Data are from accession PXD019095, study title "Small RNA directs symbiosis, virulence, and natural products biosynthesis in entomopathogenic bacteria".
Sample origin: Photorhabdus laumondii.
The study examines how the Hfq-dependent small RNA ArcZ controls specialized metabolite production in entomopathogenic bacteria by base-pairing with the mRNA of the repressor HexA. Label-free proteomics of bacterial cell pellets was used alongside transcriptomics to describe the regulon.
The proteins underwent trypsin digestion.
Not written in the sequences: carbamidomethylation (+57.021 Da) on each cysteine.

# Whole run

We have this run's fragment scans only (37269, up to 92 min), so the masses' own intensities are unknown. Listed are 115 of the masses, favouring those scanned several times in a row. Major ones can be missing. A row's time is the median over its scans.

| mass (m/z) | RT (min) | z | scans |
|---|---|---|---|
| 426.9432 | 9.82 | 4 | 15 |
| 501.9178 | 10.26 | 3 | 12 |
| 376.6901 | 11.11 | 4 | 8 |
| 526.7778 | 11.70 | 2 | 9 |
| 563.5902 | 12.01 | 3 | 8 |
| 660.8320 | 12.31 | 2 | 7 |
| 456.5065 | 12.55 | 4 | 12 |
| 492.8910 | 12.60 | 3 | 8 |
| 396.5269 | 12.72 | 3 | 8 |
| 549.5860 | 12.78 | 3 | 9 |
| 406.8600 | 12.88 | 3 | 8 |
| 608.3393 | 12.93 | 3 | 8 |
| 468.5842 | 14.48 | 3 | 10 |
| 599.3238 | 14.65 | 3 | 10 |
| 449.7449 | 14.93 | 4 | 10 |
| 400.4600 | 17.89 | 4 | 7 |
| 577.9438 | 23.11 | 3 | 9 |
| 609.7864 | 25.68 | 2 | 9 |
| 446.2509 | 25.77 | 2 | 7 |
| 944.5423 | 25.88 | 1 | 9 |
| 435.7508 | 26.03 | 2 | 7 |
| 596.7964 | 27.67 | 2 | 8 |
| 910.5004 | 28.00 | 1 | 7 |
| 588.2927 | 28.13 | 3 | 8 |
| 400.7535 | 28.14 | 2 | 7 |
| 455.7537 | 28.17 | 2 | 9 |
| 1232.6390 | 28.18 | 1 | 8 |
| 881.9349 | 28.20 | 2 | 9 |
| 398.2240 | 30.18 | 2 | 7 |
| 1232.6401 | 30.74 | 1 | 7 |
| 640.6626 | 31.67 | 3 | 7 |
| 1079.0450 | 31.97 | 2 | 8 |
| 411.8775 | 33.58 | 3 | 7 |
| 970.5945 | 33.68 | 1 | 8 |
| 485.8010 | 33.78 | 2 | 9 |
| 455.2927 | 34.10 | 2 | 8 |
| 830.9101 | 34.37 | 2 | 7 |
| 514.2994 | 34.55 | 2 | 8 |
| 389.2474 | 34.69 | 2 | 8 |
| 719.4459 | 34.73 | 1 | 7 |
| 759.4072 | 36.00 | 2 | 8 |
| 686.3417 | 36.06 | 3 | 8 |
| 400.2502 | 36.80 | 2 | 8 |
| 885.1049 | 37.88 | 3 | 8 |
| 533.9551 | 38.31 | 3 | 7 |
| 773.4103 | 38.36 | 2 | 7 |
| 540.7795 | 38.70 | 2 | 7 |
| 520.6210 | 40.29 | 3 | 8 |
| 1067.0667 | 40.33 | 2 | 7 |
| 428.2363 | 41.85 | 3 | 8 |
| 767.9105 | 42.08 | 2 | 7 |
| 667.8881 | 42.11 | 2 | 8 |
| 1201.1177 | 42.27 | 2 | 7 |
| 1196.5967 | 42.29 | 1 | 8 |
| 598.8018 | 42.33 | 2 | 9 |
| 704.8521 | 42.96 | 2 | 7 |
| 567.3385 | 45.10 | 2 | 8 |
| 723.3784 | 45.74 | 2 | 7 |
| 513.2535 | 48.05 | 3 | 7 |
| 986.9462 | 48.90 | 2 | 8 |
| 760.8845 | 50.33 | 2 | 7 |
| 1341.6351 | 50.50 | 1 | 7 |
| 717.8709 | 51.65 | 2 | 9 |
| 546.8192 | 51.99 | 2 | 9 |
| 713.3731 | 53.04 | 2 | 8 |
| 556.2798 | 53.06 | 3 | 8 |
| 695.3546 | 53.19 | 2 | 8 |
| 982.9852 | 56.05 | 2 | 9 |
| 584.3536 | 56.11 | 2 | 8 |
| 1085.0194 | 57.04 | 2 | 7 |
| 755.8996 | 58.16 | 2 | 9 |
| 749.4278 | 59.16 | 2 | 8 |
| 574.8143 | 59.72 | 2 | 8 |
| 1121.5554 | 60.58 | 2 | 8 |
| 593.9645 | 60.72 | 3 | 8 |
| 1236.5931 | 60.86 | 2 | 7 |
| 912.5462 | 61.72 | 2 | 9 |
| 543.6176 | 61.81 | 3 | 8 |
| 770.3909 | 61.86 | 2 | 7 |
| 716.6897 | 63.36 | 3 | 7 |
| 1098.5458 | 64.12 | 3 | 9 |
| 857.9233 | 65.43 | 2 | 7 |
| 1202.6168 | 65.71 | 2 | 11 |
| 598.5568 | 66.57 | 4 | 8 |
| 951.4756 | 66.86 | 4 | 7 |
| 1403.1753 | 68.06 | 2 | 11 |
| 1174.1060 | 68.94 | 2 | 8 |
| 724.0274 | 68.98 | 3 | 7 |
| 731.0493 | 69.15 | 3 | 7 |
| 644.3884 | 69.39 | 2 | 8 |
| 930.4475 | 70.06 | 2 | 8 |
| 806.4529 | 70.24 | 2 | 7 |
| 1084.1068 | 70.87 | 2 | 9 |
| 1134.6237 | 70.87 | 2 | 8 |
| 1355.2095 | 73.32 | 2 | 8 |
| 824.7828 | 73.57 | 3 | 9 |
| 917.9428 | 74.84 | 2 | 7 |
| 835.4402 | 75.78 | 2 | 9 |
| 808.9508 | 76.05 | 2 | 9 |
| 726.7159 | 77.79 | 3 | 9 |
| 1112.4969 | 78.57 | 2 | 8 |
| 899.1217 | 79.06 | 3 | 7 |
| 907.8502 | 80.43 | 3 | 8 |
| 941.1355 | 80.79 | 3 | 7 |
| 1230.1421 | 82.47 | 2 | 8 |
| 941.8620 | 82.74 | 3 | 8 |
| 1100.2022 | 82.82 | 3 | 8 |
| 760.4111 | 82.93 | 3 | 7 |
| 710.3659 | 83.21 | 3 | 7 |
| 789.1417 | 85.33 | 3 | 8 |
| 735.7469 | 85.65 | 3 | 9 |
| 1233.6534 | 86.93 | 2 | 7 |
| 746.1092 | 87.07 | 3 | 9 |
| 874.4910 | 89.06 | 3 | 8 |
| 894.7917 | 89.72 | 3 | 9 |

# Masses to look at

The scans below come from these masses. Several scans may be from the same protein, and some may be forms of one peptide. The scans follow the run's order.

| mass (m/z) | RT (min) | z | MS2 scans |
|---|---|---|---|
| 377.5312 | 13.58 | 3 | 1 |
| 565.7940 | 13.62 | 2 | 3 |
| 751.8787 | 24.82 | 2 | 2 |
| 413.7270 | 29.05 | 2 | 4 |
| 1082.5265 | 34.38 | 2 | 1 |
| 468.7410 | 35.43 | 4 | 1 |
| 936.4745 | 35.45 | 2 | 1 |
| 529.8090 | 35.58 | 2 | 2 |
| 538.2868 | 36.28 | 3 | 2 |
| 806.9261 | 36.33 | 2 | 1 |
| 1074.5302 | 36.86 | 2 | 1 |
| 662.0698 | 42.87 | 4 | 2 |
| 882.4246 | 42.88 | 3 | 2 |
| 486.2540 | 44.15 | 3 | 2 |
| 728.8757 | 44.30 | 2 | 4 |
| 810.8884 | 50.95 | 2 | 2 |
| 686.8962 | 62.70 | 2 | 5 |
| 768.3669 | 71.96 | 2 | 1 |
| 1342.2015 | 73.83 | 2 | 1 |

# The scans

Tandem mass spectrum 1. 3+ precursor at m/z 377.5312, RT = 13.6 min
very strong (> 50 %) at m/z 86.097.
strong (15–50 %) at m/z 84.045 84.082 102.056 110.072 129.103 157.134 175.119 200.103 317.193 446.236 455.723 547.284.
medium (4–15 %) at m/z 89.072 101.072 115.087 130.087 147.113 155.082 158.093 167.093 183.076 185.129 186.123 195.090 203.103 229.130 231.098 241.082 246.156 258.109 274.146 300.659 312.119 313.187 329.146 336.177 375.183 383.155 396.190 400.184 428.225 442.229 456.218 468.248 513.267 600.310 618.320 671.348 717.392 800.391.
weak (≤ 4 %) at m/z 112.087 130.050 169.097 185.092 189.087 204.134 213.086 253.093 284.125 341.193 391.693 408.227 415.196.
Best hit: LAQEAATEAAR (prob. 99%)
Protein: Energy-dependent translational throttle protein EttA (ettA, A0A6L9JRA0)
Peak identities: 86.10 L/I immonium | 317.19 y3 | 446.24 y4 | 547.28 y5 | 175.12 y1 | 84.05 E-H2O immonium | 102.06 E immonium | 157.13 a2 | 200.10 internal AQ | 185.13 b2 | 246.16 y2 | 329.15 internal AQE | 101.07 Q immonium | 671.35 y7-H2O | 800.39 y8-H2O | 442.23 b4 | 513.27 b5 | 600.31 y6-H2O | 258.11 internal QE | 618.32 y6 | 428.23 y4-H2O | 300.66 y6-H2O++ | 313.19 b3 | 231.10 internal TE | 203.10 internal TE-CO | 336.18 y7-H2O++ | 400.18 internal AQEA | 158.09 y1-NH3 | 274.15 y5++ | 229.13 y2-NH3 | 213.09 internal TE-H2O | 112.09 R-NH3 immonium

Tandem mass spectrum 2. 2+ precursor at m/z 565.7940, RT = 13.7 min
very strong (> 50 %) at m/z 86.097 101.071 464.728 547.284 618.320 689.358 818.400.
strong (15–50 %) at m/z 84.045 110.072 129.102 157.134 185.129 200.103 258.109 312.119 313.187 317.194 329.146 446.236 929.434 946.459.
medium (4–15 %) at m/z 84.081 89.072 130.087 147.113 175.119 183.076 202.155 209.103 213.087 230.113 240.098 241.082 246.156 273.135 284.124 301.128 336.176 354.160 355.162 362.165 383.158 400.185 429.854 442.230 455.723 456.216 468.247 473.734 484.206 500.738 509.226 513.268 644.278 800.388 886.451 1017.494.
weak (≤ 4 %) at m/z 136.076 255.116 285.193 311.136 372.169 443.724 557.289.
Same neutral mass as scan 1, in a different charge state and at about the same time. Shared peaks include scan 1's b4, b5, y1, y2, y3, y4, y5 and y6.
Best hit: LAQEAATEAAR (prob. 99%)
Protein: Energy-dependent translational throttle protein EttA (ettA, A0A6L9JRA0)
Peak identities: 818.40 y8 | 689.36 y7 | 464.73 y9-H2O++ | 101.07 Q immonium | 86.10 L/I immonium | 618.32 y6 | 547.28 y5 | 157.13 a2 | 185.13 b2 | 946.46 y9 | 200.10 internal AQ | 84.05 E-H2O immonium | 313.19 b3 | 258.11 internal QE | 446.24 y4 | 317.19 y3 | 929.43 y9-NH3 | 329.15 internal AQE | 1017.49 y10 | 175.12 y1 | 230.11 internal QE-CO | 442.23 b4 | 800.39 y8-H2O | 246.16 y2 | 400.19 internal AQEA | 240.10 internal QE-H2O | 473.73 y9++ | 500.74 y10-NH3++ | 513.27 b5 | 336.18 y7-H2O++ | 285.19 a3 | 311.14 internal AQE-H2O

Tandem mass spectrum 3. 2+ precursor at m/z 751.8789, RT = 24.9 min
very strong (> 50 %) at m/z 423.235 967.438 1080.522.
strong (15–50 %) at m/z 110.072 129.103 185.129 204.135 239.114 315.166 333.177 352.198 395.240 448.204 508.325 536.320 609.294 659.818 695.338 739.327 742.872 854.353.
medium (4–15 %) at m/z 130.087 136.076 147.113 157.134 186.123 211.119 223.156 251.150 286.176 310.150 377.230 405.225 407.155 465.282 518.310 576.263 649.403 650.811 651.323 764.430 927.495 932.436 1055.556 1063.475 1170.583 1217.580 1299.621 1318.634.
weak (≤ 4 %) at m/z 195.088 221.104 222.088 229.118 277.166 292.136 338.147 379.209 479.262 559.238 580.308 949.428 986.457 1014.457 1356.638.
Best hit: IATHIIDYQDEGK (prob. 99%)
Protein: Energy-dependent translational throttle protein EttA (ettA, A0A6L9JRA0)
Peak identities: 967.44 y8 | 1080.52 y9 | 423.24 b4 | 536.32 b5 | 609.29 y10++ | 204.14 y2 | 854.35 y7 | 659.82 y11++ | 110.07 H immonium | 739.33 y6 | 239.11 internal TH | 508.33 a5 | 333.18 y3 | 448.20 y4 | 395.24 a4 | 695.34 y12++ | 185.13 b2 | 315.17 y3-H2O | 129.10 y1-H2O | 352.20 internal THI | 742.87 precursor-H2O++ | 764.43 b7 | 649.40 b6 | 251.15 internal HI | 405.23 b4-H2O | 1217.58 y10 | 1170.58 b10 | 147.11 y1 | 223.16 internal HI-CO | 157.13 a2 | 927.50 b8 | 310.15 internal ATH | 576.26 y5 | 130.09 y1-NH3 | 1299.62 b11 | 186.12 y2-H2O | 211.12 internal TH-CO | 1318.63 y11 | 650.81 y11-H2O++ | 518.31 b5-H2O | 1055.56 b9 | 407.16 internal DYQ | 651.32 y11-H2O++ 13C | 286.18 b3 | 465.28 internal THII | 136.08 Y immonium | 559.24 y5-NH3 | 479.26 internal HIID | 229.12 internal ID | 292.14 internal ATH-H2O | 221.10 internal TH-H2O | 949.43 y8-H2O | 1356.64 b12

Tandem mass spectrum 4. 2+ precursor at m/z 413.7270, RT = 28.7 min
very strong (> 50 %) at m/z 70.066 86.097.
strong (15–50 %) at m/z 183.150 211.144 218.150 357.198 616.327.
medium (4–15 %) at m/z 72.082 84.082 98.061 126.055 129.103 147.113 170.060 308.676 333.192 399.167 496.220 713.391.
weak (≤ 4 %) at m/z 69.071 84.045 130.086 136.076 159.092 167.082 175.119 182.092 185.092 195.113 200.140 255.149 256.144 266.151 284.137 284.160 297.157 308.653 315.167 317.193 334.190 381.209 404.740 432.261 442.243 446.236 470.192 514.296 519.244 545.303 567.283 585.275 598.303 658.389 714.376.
Best hit: LPPWDAK (prob. 99%)
Protein: Energy-dependent translational throttle protein EttA (ettA, A0A6L9JRA0)
Peak identities: 70.07 P immonium | 86.10 L/I immonium | 357.20 y6++ | 616.33 y5 | 183.15 a2 | 211.14 b2 | 218.15 y2 | 496.22 internal PPWD | 399.17 internal PWD | 129.10 y1-H2O | 147.11 y1 | 84.08 K-NH3 immonium | 130.09 y1-NH3 | 519.24 y4 | 159.09 W immonium | 284.14 internal PW | 200.14 y2-H2O | 308.65 y5++ | 598.30 y5-H2O | 256.14 internal PW-CO | 315.17 y3-H2O | 195.11 internal PP

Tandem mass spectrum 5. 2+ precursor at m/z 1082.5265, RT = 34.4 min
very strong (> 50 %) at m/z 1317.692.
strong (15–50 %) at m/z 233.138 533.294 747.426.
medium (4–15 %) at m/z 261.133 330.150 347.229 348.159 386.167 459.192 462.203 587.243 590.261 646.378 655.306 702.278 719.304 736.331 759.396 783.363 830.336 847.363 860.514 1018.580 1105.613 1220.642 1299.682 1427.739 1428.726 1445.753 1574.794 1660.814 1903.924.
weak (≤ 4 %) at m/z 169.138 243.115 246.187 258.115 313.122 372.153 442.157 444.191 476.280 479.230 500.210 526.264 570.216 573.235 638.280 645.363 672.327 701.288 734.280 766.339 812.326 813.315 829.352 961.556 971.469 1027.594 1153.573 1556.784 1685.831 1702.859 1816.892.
Best hit: M(ox)ISNQEQPDSGTITLGETVK (prob. 99%)
Protein: Energy-dependent translational throttle protein EttA (ettA, A0A6L9JRA0)
Peak identities: 1317.69 y13 | 533.29 y5 | 747.43 y7 | 1428.73 y14-NH3 | 1574.79 y15 | 590.26 b5 | 719.30 b6 | 1105.61 y11 | 1445.75 y14 | 847.36 b7 | 646.38 y6 | 1018.58 y10 | 348.16 b3 | 1299.68 y13-H2O | 830.34 b7-NH3 | 347.23 y3 | 783.36 b7-CH4SO | 330.15 b3-H2O | 462.20 b4 | 860.51 y8 | 702.28 b6-NH3 | 1903.92 y18 | 386.17 internal QEQ | 1427.74 y14-H2O | 655.31 b6-CH4SO | 1220.64 y12 | 573.24 b5-NH3 | 1685.83 y16-NH3 | 1816.89 y17 | 1702.86 y16 | 526.26 b5-CH4SO | 829.35 b7-H2O | 1556.78 y15-H2O | 500.21 internal NQEQ | 243.12 b2-H2O | 961.56 y9 | 372.15 internal NQE | 701.29 b6-H2O | 444.19 b4-H2O

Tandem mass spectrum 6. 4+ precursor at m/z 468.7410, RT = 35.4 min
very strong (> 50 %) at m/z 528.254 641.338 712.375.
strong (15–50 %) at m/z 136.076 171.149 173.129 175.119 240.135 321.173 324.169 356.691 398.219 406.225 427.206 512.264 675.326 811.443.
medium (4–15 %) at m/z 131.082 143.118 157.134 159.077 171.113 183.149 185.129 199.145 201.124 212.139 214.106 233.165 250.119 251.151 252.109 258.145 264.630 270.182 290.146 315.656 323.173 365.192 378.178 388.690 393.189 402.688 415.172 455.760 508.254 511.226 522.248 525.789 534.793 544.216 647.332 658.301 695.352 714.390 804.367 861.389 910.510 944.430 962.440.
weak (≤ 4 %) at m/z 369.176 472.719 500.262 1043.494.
Best hit: FLHNYEGTVVAITHDR (prob. 99%)
Protein: Energy-dependent translational throttle protein EttA (ettA, A0A6L9JRA0)
Peak identities: 712.38 y6 | 528.25 y4 | 641.34 y5 | 811.44 y7 | 136.08 Y immonium | 356.69 y6++ | 406.23 y7++ | 175.12 y1 | 427.21 y3 | 240.14 internal GTV-H2O | 675.33 b5 | 171.15 internal VV-CO | 512.26 b4 | 398.22 b3 | 321.17 y5++ | 173.13 internal TV-CO | 264.63 y4++ | 252.11 internal HN | 157.13 internal AI-CO | 233.17 a2 | 171.11 internal VA | 199.15 internal VV | 290.15 y2 | 647.33 a5 | 251.15 internal LH | 944.43 b8-H2O | 455.76 y8++ | 201.12 internal TV | 258.15 internal GTV | 861.39 b7 | 214.11 y3++ | 143.12 internal VA-CO | 525.79 y10-H2O++ | 804.37 b6 | 365.19 internal LHN | 962.44 b8 | 534.79 y10++ | 270.18 internal VVA | 511.23 y4-NH3 | 910.51 y8 | 695.35 y6-NH3 | 402.69 b6++ | 131.08 internal GT-CO | 658.30 b5-NH3 | 415.17 internal HNY | 544.22 internal HNYE | 185.13 internal AI | 159.08 internal GT | 522.25 b9-H2O++ | 1043.49 b9-H2O | 472.72 b8-H2O++

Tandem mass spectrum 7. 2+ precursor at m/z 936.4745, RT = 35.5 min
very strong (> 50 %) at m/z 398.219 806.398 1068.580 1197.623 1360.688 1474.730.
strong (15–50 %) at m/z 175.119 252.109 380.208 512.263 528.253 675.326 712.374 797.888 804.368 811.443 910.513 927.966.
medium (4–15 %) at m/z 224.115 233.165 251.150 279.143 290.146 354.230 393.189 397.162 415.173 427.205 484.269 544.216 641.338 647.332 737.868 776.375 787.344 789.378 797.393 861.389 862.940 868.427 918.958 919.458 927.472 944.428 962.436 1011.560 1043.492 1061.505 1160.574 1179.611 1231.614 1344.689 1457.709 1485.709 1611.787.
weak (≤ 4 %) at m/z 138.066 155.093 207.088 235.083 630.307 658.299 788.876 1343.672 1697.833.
Same neutral mass as scan 6, at another charge and at about the same time. Shared peaks include that scan's y1, y2, y3, y4, y5, y6, y7 and y8.
Best hit: FLHNYEGTVVAITHDR (prob. 99%)
Protein: Energy-dependent translational throttle protein EttA (ettA, A0A6L9JRA0)
Peak identities: 806.40 y14++ | 398.22 b3 | 1474.73 y13 | 1068.58 y10 | 1197.62 y11 | 1360.69 y12 | 528.25 y4 | 252.11 internal HN | 712.37 y6 | 512.26 b4 | 811.44 y7 | 927.97 precursor-NH3++ | 175.12 y1 | 797.89 y14-NH3++ | 675.33 b5 | 910.51 y8 | 804.37 b6 | 380.21 b3-H2O | 641.34 y5 | 1011.56 y9 | 427.21 y3 | 647.33 a5 | 797.39 y14-H2O++ | 544.22 internal HNYE | 927.47 precursor-H2O++ | 1457.71 y13-NH3 | 415.17 internal HNY | 862.94 y15++ | 233.17 a2 | 290.15 y2 | 484.27 a4 | 1160.57 b10 | 251.15 internal LH | 1061.51 b9 | 1344.69 b12 | 1231.61 b11 | 737.87 y13++ | 1043.49 b9-H2O | 1611.79 y14 | 962.44 b8 | 1179.61 y11-H2O | 776.38 a6 | 224.12 internal HN-CO | 787.34 b6-NH3 | 861.39 b7 | 944.43 b8-H2O | 658.30 b5-NH3 | 1343.67 y12-NH3 | 1697.83 b15

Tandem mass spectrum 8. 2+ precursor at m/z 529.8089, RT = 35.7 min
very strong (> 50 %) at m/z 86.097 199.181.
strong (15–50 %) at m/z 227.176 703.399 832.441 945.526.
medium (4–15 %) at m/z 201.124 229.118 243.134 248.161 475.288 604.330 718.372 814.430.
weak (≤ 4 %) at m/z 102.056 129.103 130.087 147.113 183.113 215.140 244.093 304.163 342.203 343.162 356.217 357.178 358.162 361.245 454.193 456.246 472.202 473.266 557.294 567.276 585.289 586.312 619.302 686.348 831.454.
Best hit: ILEVENLTK (prob. 99%)
Protein: Energy-dependent translational throttle protein EttA (ettA, A0A6L9JRA0)
Peak identities: 86.10 L/I immonium | 199.18 a2 | 832.44 y7 | 227.18 b2 | 703.40 y6 | 945.53 y8 | 604.33 y5 | 814.43 y7-H2O | 475.29 y4 | 243.13 internal LE | 248.16 y2 | 215.14 internal LT | 356.22 b3 | 147.11 y1 | 472.20 internal EVEN | 361.25 y3 | 244.09 internal EN | 343.16 internal VEN | 102.06 E immonium | 357.18 internal ENL | 358.16 internal EVE | 130.09 y1-NH3 | 129.10 y1-H2O | 473.27 y8++ | 456.25 internal VENL
Further peaks fit a co-eluting peptide: DLIVTVDER/2 at m/z 530.29, with 229.12 b2 | 304.16 y2 | 342.20 b3 | 619.30 y5 | 718.37 y6 | 831.45 y7

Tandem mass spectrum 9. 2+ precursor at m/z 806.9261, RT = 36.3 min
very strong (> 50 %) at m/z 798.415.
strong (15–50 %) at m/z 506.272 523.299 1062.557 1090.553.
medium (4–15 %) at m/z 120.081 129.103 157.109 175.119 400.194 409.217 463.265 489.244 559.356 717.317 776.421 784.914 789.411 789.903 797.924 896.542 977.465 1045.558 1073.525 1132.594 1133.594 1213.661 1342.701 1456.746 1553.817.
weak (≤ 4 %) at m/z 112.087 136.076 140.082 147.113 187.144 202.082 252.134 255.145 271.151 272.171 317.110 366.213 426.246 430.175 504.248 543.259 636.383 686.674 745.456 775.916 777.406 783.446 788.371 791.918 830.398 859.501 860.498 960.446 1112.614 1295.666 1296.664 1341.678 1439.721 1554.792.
Best hit: RNETSELFIPPGPR (prob. 99%)
Protein: Energy-dependent translational throttle protein EttA (ettA, A0A6L9JRA0)
Peak identities: 798.42 precursor-NH3++ | 1090.55 b9 | 506.27 y5-NH3 | 523.30 y5 | 1062.56 a9 | 157.11 y1-H2O | 1456.75 y13 | 797.92 precursor-H2O++ | 896.54 y8 | 400.19 b3 | 1213.66 y11 | 977.47 b8 | 717.32 b6 | 175.12 y1 | 120.08 F immonium | 1342.70 y12 | 409.22 y4-NH3 | 1073.53 b9-NH3 | 636.38 y6 | 1112.61 y10 | 112.09 R-NH3 immonium | 830.40 b7 | 1439.72 y13-NH3 | 271.15 b2 | 783.45 y7 | 960.45 b8-NH3 | 272.17 y2 | 255.15 y2-NH3 | 1341.68 b12 | 252.13 internal PPG | 426.25 y4

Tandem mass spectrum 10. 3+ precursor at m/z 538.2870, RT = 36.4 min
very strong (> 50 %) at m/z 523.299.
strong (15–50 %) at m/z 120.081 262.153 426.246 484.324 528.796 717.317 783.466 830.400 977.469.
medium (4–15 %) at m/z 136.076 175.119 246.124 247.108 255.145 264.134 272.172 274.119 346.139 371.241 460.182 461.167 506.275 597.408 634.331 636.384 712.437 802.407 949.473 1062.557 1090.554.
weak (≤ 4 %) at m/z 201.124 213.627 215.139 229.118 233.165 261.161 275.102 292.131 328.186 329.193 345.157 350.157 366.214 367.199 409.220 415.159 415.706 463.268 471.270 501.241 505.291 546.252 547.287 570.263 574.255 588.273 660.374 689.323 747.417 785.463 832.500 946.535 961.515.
Same neutral mass as scan 9, at another charge and at about the same time. The peaks in common include scan 9's b7, b8, b9, y1, y2, y4, y5 and y6.
Best hit: RNETSELFIPPGPR (prob. 99%)
Protein: Energy-dependent translational throttle protein EttA (ettA, A0A6L9JRA0)
Peak identities: 523.30 y5 | 120.08 F immonium | 977.47 b8 | 830.40 b7 | 262.15 y5++ | 717.32 b6 | 426.25 y4 | 949.47 a8 | 272.17 y2 | 636.38 y6 | 1062.56 a9 | 506.28 y5-NH3 | 1090.55 b9 | 802.41 a7 | 175.12 y1 | 255.15 y2-NH3 | 409.22 y4-NH3 | 233.17 internal LF-CO | 329.19 y3 | 588.27 b5 | 213.63 y4++ | 570.26 b5-H2O | 689.32 a6 | 261.16 internal LF | 350.16 b6-H2O++ | 501.24 b4 | 415.71 b7++
Further peaks fit a co-eluting peptide: QYADIIVPR/2 at m/z 537.80, with 292.13 b2 | 371.24 y3 | 484.32 y4 | 597.41 y5 | 712.44 y6 | 783.47 y7 | 946.54 y8

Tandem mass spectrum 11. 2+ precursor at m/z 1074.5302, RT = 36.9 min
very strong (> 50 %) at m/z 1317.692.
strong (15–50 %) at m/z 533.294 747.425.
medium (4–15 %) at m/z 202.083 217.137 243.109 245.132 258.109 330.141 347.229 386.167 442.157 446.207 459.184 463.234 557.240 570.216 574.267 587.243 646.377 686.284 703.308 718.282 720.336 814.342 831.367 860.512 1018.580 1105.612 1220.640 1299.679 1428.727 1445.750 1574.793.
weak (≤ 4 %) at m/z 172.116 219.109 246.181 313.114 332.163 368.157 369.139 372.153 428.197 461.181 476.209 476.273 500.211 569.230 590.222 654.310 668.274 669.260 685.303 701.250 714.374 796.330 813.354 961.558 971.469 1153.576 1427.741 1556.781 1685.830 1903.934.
Against scan 5, this peptide measures about 15.99 Da lighter. The peaks in common include that scan's y9, y10, y11, y12, y13, y14, y15 and y18. Shifted by that mass: that scan's b3 to 332.16, b4 to 446.21, b5 to 574.27, b6 to 703.31, b7 to 831.37.
Best hit: MISNQEQPDSGTITLGETVK (prob. 99%)
Protein: Energy-dependent translational throttle protein EttA (ettA, A0A6L9JRA0)
Peak identities: 1317.69 y13 | 533.29 y5 | 747.43 y7 | 1428.73 y14-NH3 | 217.14 a2 | 1574.79 y15 | 1105.61 y11 | 703.31 b6 | 330.14 internal SNQ | 459.18 internal SNQE | 831.37 b7 | 1445.75 y14 | 574.27 b5 | 646.38 y6 | 1018.58 y10 | 245.13 b2 | 814.34 b7-NH3 | 347.23 y3 | 686.28 b6-NH3 | 1299.68 y13-H2O | 557.24 b5-NH3 | 386.17 internal QEQ | 258.11 internal QE | 243.11 internal NQ | 860.51 y8 | 1220.64 y12 | 446.21 b4 | 202.08 internal SN | 372.15 internal NQE | 1427.74 y14-H2O | 332.16 b3 | 685.30 b6-H2O | 961.56 y9 | 1556.78 y15-H2O | 428.20 b4-H2O | 714.37 y14-H2O++ | 813.35 b7-H2O | 500.21 internal NQEQ | 246.18 y2 | 368.16 internal QEQ-H2O | 1685.83 y16-NH3 | 1903.93 y18 | 476.27 y4

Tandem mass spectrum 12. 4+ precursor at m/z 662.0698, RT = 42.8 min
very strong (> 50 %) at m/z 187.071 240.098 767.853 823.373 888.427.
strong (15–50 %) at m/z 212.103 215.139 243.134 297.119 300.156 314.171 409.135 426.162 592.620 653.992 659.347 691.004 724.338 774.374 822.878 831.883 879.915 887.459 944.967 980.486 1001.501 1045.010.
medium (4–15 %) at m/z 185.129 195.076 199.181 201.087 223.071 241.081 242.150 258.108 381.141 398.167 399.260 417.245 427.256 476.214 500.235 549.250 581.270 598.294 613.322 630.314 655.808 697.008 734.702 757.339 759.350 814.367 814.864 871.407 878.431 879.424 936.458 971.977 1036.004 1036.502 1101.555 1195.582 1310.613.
Best hit: EQGELEAIIQSHDGHNLDNQLER (prob. 99%)
Protein: Energy-dependent translational throttle protein EttA (ettA, A0A6L9JRA0)
Peak identities: 888.43 y15++ | 240.10 b2-H2O | 767.85 y13++ | 823.37 y14-NH3++ | 187.07 internal GE | 980.49 y17++ | 831.88 y14++ | 944.97 y16++ | 774.37 y6 | 314.17 internal LEA | 297.12 b3-H2O | 659.35 y5 | 243.13 internal EL | 426.16 b4-H2O | 724.34 y12++ | 1045.01 y18++ | 1001.50 y8 | 822.88 b15++ | 215.14 internal EL-CO | 653.99 y17+++ | 592.62 y15+++ | 300.16 internal GEL | 887.46 y7 | 879.92 y15-H2O++ 13C | 258.11 b2 | 1195.58 y10 | 697.01 y18+++ | 201.09 internal EA | 1036.50 y18-NH3++ | 734.70 y19+++ | 1310.61 y11 | 630.31 y16+++ | 971.98 y17-NH3++ | 814.86 b15-NH3++ 13C | 879.42 y15-H2O++ | 655.81 y11++ | 241.08 b2-NH3 | 1036.00 y18-H2O++ | 427.26 internal LEAI | 185.13 internal AI | 814.37 b15-NH3++ | 242.15 internal IQ | 757.34 b7 | 417.25 y3 | 598.29 y10++ | 1101.56 y19++

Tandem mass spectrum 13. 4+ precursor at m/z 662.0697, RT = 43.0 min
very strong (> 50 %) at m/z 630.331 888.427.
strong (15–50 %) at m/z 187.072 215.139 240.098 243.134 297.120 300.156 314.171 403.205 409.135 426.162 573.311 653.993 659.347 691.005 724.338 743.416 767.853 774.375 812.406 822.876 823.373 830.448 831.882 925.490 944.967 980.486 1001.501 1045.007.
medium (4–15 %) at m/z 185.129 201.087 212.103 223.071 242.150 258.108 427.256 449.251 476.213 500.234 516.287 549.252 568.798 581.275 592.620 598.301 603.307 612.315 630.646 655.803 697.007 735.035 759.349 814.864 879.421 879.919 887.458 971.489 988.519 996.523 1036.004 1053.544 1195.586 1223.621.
The same precursor as scan 12 and at about the same time. Shared peaks include scan 12's y14++, y15++, y15+++, y16++, y17++, y17+++, y18++ and y18+++.
Best hit: EQGELEAIIQSHDGHNLDNQLER (prob. 99%)
Protein: Energy-dependent translational throttle protein EttA (ettA, A0A6L9JRA0)
Peak identities: 888.43 y15++ | 187.07 internal GE | 240.10 b2-H2O | 980.49 y17++ | 823.37 y14-NH3++ | 767.85 y13++ | 831.88 y14++ | 944.97 y16++ | 314.17 internal LEA | 297.12 b3-H2O | 659.35 y5 | 774.38 y6 | 243.13 internal EL | 426.16 b4-H2O | 724.34 y12++ | 1045.01 y18++ | 1001.50 y8 | 215.14 internal EL-CO | 300.16 internal GEL | 653.99 y17+++ | 879.92 y15-H2O++ 13C | 887.46 y7 | 592.62 y15+++ | 258.11 b2 | 201.09 internal EA | 1195.59 y10 | 697.01 y18+++ | 879.42 y15-H2O++ | 971.49 y17-H2O++ | 1036.00 y18-H2O++ | 427.26 internal LEAI | 655.80 y11++
Further peaks fit a co-eluting peptide: ALGYHGVNIAGTSLGGIGGNR/3 at m/z 662.02, with 185.13 b2 | 242.15 b3 | 403.21 y4 | 516.29 y5 | 573.31 y6 | 630.33 y7 | 743.42 y8 | 812.41 b8 | 830.45 y9 | 925.49 b9 | 988.52 y11 | 996.52 b10 | 1053.54 b11

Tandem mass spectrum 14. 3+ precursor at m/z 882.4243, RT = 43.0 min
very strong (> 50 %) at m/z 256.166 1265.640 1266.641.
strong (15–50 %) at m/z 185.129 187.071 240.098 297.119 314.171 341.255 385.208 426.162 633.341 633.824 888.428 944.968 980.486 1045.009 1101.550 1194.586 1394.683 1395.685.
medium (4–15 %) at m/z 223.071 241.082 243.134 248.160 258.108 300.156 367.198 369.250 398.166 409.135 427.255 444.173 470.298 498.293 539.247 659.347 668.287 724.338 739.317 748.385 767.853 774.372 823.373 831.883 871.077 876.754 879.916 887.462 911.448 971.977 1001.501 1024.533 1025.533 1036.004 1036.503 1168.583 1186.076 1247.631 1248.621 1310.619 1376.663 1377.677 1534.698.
Same neutral mass as scan 12, in a different charge state and at about the same time. Shared peaks include that scan's y12++, y13++, y14++, y15++, y16++, y17++, y18++ and y19++.
Best hit: EQGELEAIIQSHDGHNLDNQLER (prob. 99%)
Protein: Energy-dependent translational throttle protein EttA (ettA, A0A6L9JRA0)
Peak identities: 980.49 y17++ | 1045.01 y18++ | 888.43 y15++ | 1194.59 y21++ | 1101.55 y19++ | 185.13 internal AI | 426.16 b4-H2O | 240.10 b2-H2O | 944.97 y16++ | 314.17 internal LEA | 187.07 internal GE | 297.12 b3-H2O | 767.85 y13++ | 659.35 y5 | 1036.50 y18-NH3++ | 243.13 internal EL | 823.37 y14-NH3++ | 831.88 y14++ | 258.11 b2 | 1001.50 y8 | 539.25 b5-H2O | 668.29 b6-H2O | 300.16 internal GEL | 724.34 y12++ | 876.75 precursor-NH3+++ | 1534.70 y13 | 1310.62 y11 | 427.26 internal LEAI | 774.37 y6 | 1186.08 y21-NH3++ | 1036.00 y18-H2O++ | 971.98 y17-NH3++ | 241.08 b2-NH3 | 887.46 y7 | 444.17 b4

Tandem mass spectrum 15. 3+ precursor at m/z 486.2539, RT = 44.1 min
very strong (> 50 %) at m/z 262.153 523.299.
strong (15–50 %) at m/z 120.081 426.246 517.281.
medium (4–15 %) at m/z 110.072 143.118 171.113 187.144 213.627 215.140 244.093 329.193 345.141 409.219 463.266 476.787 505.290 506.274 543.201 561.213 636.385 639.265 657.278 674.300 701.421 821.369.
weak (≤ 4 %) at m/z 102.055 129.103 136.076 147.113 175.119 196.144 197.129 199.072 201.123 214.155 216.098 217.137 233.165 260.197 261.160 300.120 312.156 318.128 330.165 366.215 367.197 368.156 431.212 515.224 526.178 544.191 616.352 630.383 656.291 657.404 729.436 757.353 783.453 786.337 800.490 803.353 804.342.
Against scan 9, the neutral mass is about 156.10 Da lighter. Shared peaks include scan 9's y1, y4, y5, y6 and y7. Moved by the same mass: scan 9's b3 to 244.09 (b2 here), b6 to 561.21 (b5 here), b7 to 674.30 (b6 here), b8 to 821.37 (b7 here).
Best hit: NETSELFIPPGPR (prob. 99%)
Protein: Energy-dependent translational throttle protein EttA (ettA, A0A6L9JRA0)
Peak identities: 523.30 y5 | 262.15 y5++ | 120.08 F immonium | 426.25 y4 | 674.30 b6 | 244.09 b2 | 506.27 y5-NH3 | 636.39 y6 | 213.63 y4++ | 409.22 y4-NH3 | 561.21 b5 | 543.20 b5-H2O | 345.14 b3 | 657.28 b6-NH3 | 821.37 b7 | 329.19 y3 | 233.17 internal LF-CO | 656.29 b6-H2O | 544.19 b5-NH3 | 216.10 a2 | 330.17 internal SEL | 803.35 b7-H2O | 804.34 b7-NH3 | 175.12 y1 | 783.45 y7 | 431.21 internal TSEL | 318.13 internal ETS | 102.06 E immonium | 300.12 internal ETS-H2O | 312.16 internal SEL-H2O | 261.16 internal LF

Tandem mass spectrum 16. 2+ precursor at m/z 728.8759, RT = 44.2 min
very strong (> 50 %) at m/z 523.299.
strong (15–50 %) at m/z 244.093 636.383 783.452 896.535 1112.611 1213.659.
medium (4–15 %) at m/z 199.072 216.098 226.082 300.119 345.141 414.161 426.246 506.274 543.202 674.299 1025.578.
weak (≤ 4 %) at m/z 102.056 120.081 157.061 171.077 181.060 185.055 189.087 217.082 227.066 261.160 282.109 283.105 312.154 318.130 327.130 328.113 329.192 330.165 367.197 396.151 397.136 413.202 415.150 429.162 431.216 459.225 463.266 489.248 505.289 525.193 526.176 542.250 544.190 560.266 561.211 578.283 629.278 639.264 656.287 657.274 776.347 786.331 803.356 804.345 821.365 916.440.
The same neutral mass as scan 15, in a different charge state and at about the same time. Shared peaks include scan 15's b5, b6, b7, y3, y4, y5, y6 and y7.
Best hit: NETSELFIPPGPR (prob. 99%)
Protein: Energy-dependent translational throttle protein EttA (ettA, A0A6L9JRA0)
Peak identities: 523.30 y5 | 783.45 y7 | 244.09 b2 | 896.54 y8 | 636.38 y6 | 1112.61 y10 | 1213.66 y11 | 216.10 a2 | 1025.58 y9 | 345.14 b3 | 506.27 y5-NH3 | 226.08 b2-H2O | 543.20 b5-H2O | 426.25 y4 | 199.07 internal SE-H2O | 414.16 b4-H2O | 674.30 b6 | 300.12 internal ETS-H2O | 102.06 E immonium | 327.13 b3-H2O | 657.27 b6-NH3 | 561.21 b5 | 804.35 b7-NH3 | 821.37 b7 | 171.08 internal TS-H2O | 544.19 b5-NH3 | 328.11 b3-NH3 | 803.36 b7-H2O | 227.07 b2-NH3 | 318.13 internal ETS | 431.22 internal TSEL | 656.29 b6-H2O | 330.17 internal SEL | 261.16 internal LF | 312.15 internal SEL-H2O | 217.08 internal SE | 329.19 y3 | 120.08 F immonium | 189.09 internal TS | 916.44 b8-H2O | 415.15 b4-NH3

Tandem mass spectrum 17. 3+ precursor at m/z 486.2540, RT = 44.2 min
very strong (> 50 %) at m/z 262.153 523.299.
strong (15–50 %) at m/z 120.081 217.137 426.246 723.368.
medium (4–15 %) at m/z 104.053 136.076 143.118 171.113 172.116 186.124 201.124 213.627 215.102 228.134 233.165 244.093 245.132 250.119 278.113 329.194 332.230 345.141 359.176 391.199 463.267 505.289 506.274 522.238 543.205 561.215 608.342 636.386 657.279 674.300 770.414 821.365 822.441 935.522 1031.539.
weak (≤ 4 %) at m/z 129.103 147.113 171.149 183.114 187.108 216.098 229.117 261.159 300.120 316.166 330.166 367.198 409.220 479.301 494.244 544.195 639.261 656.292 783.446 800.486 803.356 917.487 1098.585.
Same precursor as scan 15 and at about the same time. Recurring here: that scan's b7, y3, y4, y4++, y5, y5++, y6 and y7.
Best hit: NETSELFIPPGPR (prob. 99%)
Protein: Energy-dependent translational throttle protein EttA (ettA, A0A6L9JRA0)
Peak identities: 523.30 y5 | 262.15 y5++ | 120.08 F immonium | 426.25 y4 | 674.30 b6 | 213.63 y4++ | 244.09 b2 | 636.39 y6 | 506.27 y5-NH3 | 543.21 b5-H2O | 561.22 b5 | 233.17 internal LF-CO | 329.19 y3 | 345.14 b3 | 821.37 b7 | 657.28 b6-NH3 | 409.22 y4-NH3 | 330.17 internal SEL | 656.29 b6-H2O | 803.36 b7-H2O | 216.10 a2 | 783.45 y7 | 544.20 b5-NH3 | 261.16 internal LF

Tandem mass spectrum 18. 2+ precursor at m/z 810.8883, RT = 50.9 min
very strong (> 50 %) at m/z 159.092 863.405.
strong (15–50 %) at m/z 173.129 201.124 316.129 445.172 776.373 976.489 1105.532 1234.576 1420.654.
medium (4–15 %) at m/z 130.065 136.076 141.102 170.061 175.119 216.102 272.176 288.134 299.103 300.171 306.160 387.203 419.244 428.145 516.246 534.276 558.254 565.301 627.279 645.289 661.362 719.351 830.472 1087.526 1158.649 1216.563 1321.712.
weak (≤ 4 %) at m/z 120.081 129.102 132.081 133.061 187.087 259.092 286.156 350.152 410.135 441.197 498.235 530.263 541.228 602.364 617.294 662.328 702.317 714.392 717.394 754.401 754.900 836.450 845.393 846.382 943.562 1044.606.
Best hit: TVWEEISGGQDIMR (prob. 99%)
Protein: Energy-dependent translational throttle protein EttA (ettA, A0A6L9JRA0)
Peak identities: 863.41 y8 | 159.09 W immonium | 776.37 y7 | 976.49 y9 | 1105.53 y10 | 173.13 a2 | 445.17 internal WEE | 1234.58 y11 | 316.13 internal WE | 1420.65 y12 | 201.12 b2 | 645.29 b5 | 719.35 y6 | 175.12 y1 | 419.24 y3 | 516.25 b4 | 387.20 b3 | 288.13 internal WE-CO | 306.16 y2 | 627.28 b5-H2O | 534.28 y4 | 1216.56 y11-H2O | 558.25 internal WEEI | 498.24 b4-H2O | 259.09 internal EE | 846.38 y8-NH3 | 662.33 y5 | 286.16 internal VW | 617.29 a5

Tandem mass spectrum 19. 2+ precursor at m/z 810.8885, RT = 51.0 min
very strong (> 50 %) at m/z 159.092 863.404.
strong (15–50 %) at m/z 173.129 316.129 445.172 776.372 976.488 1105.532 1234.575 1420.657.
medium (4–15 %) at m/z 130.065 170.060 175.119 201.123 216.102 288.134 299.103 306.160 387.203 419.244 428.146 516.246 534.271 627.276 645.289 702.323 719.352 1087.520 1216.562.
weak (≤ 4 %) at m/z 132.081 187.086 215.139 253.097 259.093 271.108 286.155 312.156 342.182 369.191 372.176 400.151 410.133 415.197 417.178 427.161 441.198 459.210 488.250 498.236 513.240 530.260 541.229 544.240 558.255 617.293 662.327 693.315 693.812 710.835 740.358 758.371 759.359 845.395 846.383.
The same precursor as scan 18 and at about the same time. Recurring here: scan 18's y5, y6, y7, y8, y9, y10, y11 and y12.
Best hit: TVWEEISGGQDIMR (prob. 99%)
Protein: Energy-dependent translational throttle protein EttA (ettA, A0A6L9JRA0)
Peak identities: 863.40 y8 | 159.09 W immonium | 776.37 y7 | 976.49 y9 | 1105.53 y10 | 173.13 a2 | 1234.58 y11 | 445.17 internal WEE | 316.13 internal WE | 1420.66 y12 | 201.12 b2 | 645.29 b5 | 387.20 b3 | 719.35 y6 | 516.25 b4 | 419.24 y3 | 306.16 y2 | 175.12 y1 | 288.13 internal WE-CO | 627.28 b5-H2O | 534.27 y4 | 1216.56 y11-H2O | 702.32 y6-NH3 | 558.26 internal WEEI | 498.24 b4-H2O | 259.09 internal EE | 617.29 a5 | 662.33 y5 | 846.38 y8-NH3 | 286.16 internal VW | 758.37 b6 | 372.18 internal EEI | 459.21 internal EEIS | 740.36 b6-H2O | 415.20 internal VWE | 488.25 a4 | 544.24 internal VWEE | 369.19 b3-H2O | 427.16 internal WEE-H2O | 710.84 y12++

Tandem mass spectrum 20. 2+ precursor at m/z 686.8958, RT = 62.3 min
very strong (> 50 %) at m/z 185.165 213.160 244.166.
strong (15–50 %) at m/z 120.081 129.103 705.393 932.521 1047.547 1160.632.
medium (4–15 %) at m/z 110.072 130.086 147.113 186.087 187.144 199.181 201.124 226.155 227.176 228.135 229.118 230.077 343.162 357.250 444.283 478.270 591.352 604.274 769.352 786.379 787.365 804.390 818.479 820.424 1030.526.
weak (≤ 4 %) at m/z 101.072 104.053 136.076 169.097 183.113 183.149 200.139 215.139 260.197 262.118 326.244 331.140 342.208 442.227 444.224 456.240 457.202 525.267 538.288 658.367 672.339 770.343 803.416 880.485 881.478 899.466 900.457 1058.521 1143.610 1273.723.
Best hit: VLIDNLNFSLPK (prob. 99%)
Protein: Energy-dependent translational throttle protein EttA (ettA, A0A6L9JRA0)
Peak identities: 185.17 a2 | 213.16 b2 | 244.17 y2 | 1047.55 y9 | 1160.63 y10 | 120.08 F immonium | 705.39 y6 | 129.10 y1-H2O | 932.52 y8 | 147.11 y1 | 591.35 y5 | 199.18 internal LI-CO | 444.28 y4 | 343.16 internal IDN | 818.48 y7 | 357.25 y3 | 229.12 internal ID | 226.16 y2-H2O | 130.09 y1-NH3 | 1030.53 y9-NH3 | 201.12 internal SL | 227.18 internal LI | 228.14 internal NL | 230.08 internal DN | 1143.61 y10-NH3 | 538.29 b5-NH3 | 456.24 internal LIDN | 262.12 internal NF | 183.11 internal SL-H2O | 342.21 internal LID | 326.24 b3 | 457.20 internal DNLN | 200.14 internal NL-CO | 1273.72 y11

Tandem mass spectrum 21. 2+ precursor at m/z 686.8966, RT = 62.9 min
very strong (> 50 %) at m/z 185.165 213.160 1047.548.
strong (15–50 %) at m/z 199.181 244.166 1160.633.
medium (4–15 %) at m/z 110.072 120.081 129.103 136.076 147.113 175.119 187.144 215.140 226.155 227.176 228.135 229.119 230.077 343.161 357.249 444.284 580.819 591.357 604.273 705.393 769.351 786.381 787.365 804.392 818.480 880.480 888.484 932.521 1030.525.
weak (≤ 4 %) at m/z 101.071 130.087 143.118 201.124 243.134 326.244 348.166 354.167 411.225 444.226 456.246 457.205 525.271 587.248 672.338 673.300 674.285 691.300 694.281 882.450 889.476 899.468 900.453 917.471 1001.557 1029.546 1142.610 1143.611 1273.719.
Same precursor as scan 20. The peaks in common include scan 20's y3, y4, y6, y7, y8, y9, y10 and y11.
Best hit: VLIDNLNFSLPK (prob. 99%)
Protein: Energy-dependent translational throttle protein EttA (ettA, A0A6L9JRA0)
Peak identities: 185.17 a2 | 213.16 b2 | 1047.55 y9 | 244.17 y2 | 1160.63 y10 | 199.18 internal LI-CO | 705.39 y6 | 932.52 y8 | 343.16 internal IDN | 580.82 y10++ | 818.48 y7 | 120.08 F immonium | 147.11 y1 | 444.28 y4 | 129.10 y1-H2O | 357.25 y3 | 1030.53 y9-NH3 | 226.16 y2-H2O | 230.08 internal DN | 227.18 internal LI | 229.12 internal ID | 228.14 internal NL | 130.09 y1-NH3 | 201.12 internal SL | 456.25 internal LIDN | 457.21 internal DNLN | 326.24 b3 | 1143.61 y10-NH3 | 1273.72 y11 | 1029.55 y9-H2O

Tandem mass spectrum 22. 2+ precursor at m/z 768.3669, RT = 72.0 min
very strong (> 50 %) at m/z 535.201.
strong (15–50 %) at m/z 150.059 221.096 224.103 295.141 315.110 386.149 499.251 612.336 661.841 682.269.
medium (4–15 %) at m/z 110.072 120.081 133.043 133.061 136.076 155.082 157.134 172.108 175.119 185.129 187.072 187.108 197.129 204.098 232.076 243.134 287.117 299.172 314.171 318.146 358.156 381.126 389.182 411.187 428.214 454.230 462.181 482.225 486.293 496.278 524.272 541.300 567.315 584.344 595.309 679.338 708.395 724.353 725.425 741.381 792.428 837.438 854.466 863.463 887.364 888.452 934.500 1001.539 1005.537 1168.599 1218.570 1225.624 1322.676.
Best hit: ALENALLEFPGCAM (prob. 99%)
Protein: Energy-dependent translational throttle protein EttA (ettA, A0A6L9JRA0)
Peak identities: 535.20 y5 | 682.27 y6 | 315.11 internal PGC | 150.06 y1 | 386.15 internal PGCA | 499.25 b5 | 221.10 y2 | 612.34 b6 | 120.08 F immonium | 185.13 b2 | 155.08 internal PG | 595.31 b6-NH3 | 482.23 b5-NH3 | 157.13 a2 | 133.04 C(cam) immonium | 381.13 y3 | 854.47 b8 | 428.21 b4 | 299.17 internal NAL | 243.13 internal LE | 232.08 internal CA | 1001.54 b9 | 314.17 b3 | 725.43 b7 | 708.40 b7-NH3 | 837.44 b8-NH3 | 462.18 internal FPGC | 411.19 b4-NH3 | 584.34 a6

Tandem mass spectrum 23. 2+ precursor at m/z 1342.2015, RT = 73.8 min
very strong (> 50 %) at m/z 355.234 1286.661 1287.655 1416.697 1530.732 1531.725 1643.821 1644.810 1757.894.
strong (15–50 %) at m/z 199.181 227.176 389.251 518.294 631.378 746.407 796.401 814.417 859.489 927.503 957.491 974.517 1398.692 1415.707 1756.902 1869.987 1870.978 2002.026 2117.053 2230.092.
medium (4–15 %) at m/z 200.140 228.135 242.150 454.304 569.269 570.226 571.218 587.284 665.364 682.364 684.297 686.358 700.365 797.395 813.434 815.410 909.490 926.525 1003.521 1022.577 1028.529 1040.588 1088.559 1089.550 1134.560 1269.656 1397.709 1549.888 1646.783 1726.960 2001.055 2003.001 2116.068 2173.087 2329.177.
Best hit: LLQVGGN(deam)MLLLDEPTNDLDIETLR (prob. 85%)
Protein: Energy-dependent translational throttle protein EttA (ettA, A0A6L9JRA0)
Peak identities: 1287.66 y11 13C | 1644.81 y14 13C | 1531.73 y13 13C | 1286.66 y11 | 1757.89 y15 13C | 355.23 b3 | 1530.73 y13 | 1643.82 y14 | 1416.70 y12 13C | 1870.98 y16 13C | 631.38 y5 | 1756.90 y15 | 1415.71 y12 | 2230.09 y20 | 1869.99 y16 | 859.49 y7 | 974.52 y8 | 518.29 y4 | 389.25 y3 | 814.42 b8 | 957.49 y8-NH3 | 746.41 y6 | 927.50 b9 | 796.40 b8-H2O | 2117.05 y18 13C | 1398.69 y12-NH3 | 227.18 b2 | 199.18 a2 | 1040.59 b10 | 797.40 b8-NH3 | 909.49 b9-H2O | 454.30 b4 | 2173.09 y19 | 2116.07 y18 | 228.14 internal QV | 815.41 b8 13C | 2329.18 y21 | 200.14 internal QV-CO | 242.15 internal LQ | 665.36 b7-H2O | 1022.58 b10-H2O | 1088.56 y9

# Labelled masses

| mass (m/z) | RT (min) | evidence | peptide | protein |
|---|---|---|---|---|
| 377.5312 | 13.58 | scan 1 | LAQEAATEAAR | ettA |
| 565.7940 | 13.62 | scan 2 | LAQEAATEAAR | ettA |
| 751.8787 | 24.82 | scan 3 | IATHIIDYQDEGK | ettA |
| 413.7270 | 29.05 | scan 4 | LPPWDAK | ettA |
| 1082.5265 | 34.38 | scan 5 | M(ox)ISNQEQPDSGTITLGETVK | ettA |
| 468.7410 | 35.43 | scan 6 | FLHNYEGTVVAITHDR | ettA |
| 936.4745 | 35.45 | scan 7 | FLHNYEGTVVAITHDR | ettA |
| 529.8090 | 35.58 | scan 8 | ILEVENLTK | ettA |
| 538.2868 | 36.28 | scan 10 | RNETSELFIPPGPR | ettA |
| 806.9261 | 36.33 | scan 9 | RNETSELFIPPGPR | ettA |
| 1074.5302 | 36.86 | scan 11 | MISNQEQPDSGTITLGETVK | ettA |
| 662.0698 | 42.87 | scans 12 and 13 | EQGELEAIIQSHDGHNLDNQLER | ettA |
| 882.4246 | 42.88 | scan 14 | EQGELEAIIQSHDGHNLDNQLER | ettA |
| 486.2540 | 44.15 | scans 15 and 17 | NETSELFIPPGPR | ettA |
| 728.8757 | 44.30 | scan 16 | NETSELFIPPGPR | ettA |
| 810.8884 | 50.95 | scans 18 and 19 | TVWEEISGGQDIMR | ettA |
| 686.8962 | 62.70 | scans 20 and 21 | VLIDNLNFSLPK | ettA |
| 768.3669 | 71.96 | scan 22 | ALENALLEFPGCAM | ettA |
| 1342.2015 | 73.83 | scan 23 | LLQVGGN(deam)MLLLDEPTNDLDIETLR | ettA |

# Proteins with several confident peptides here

- Scans 1, 2, 3, 4, 5, 6, 7, 8, 9, 10, 11, 12, 13, 14, 15, 16, 17, 18, 19, 20, 21, 22 and 23: 13 peptides of Energy-dependent translational throttle protein EttA (ettA, A0A6L9JRA0). These scans cover residues 124-146, 153-159, 204-219, 255-265, 305-318, 323-331, 337-348, 368-387, 403-416, 458-495 and 507-519 of its 555 residues.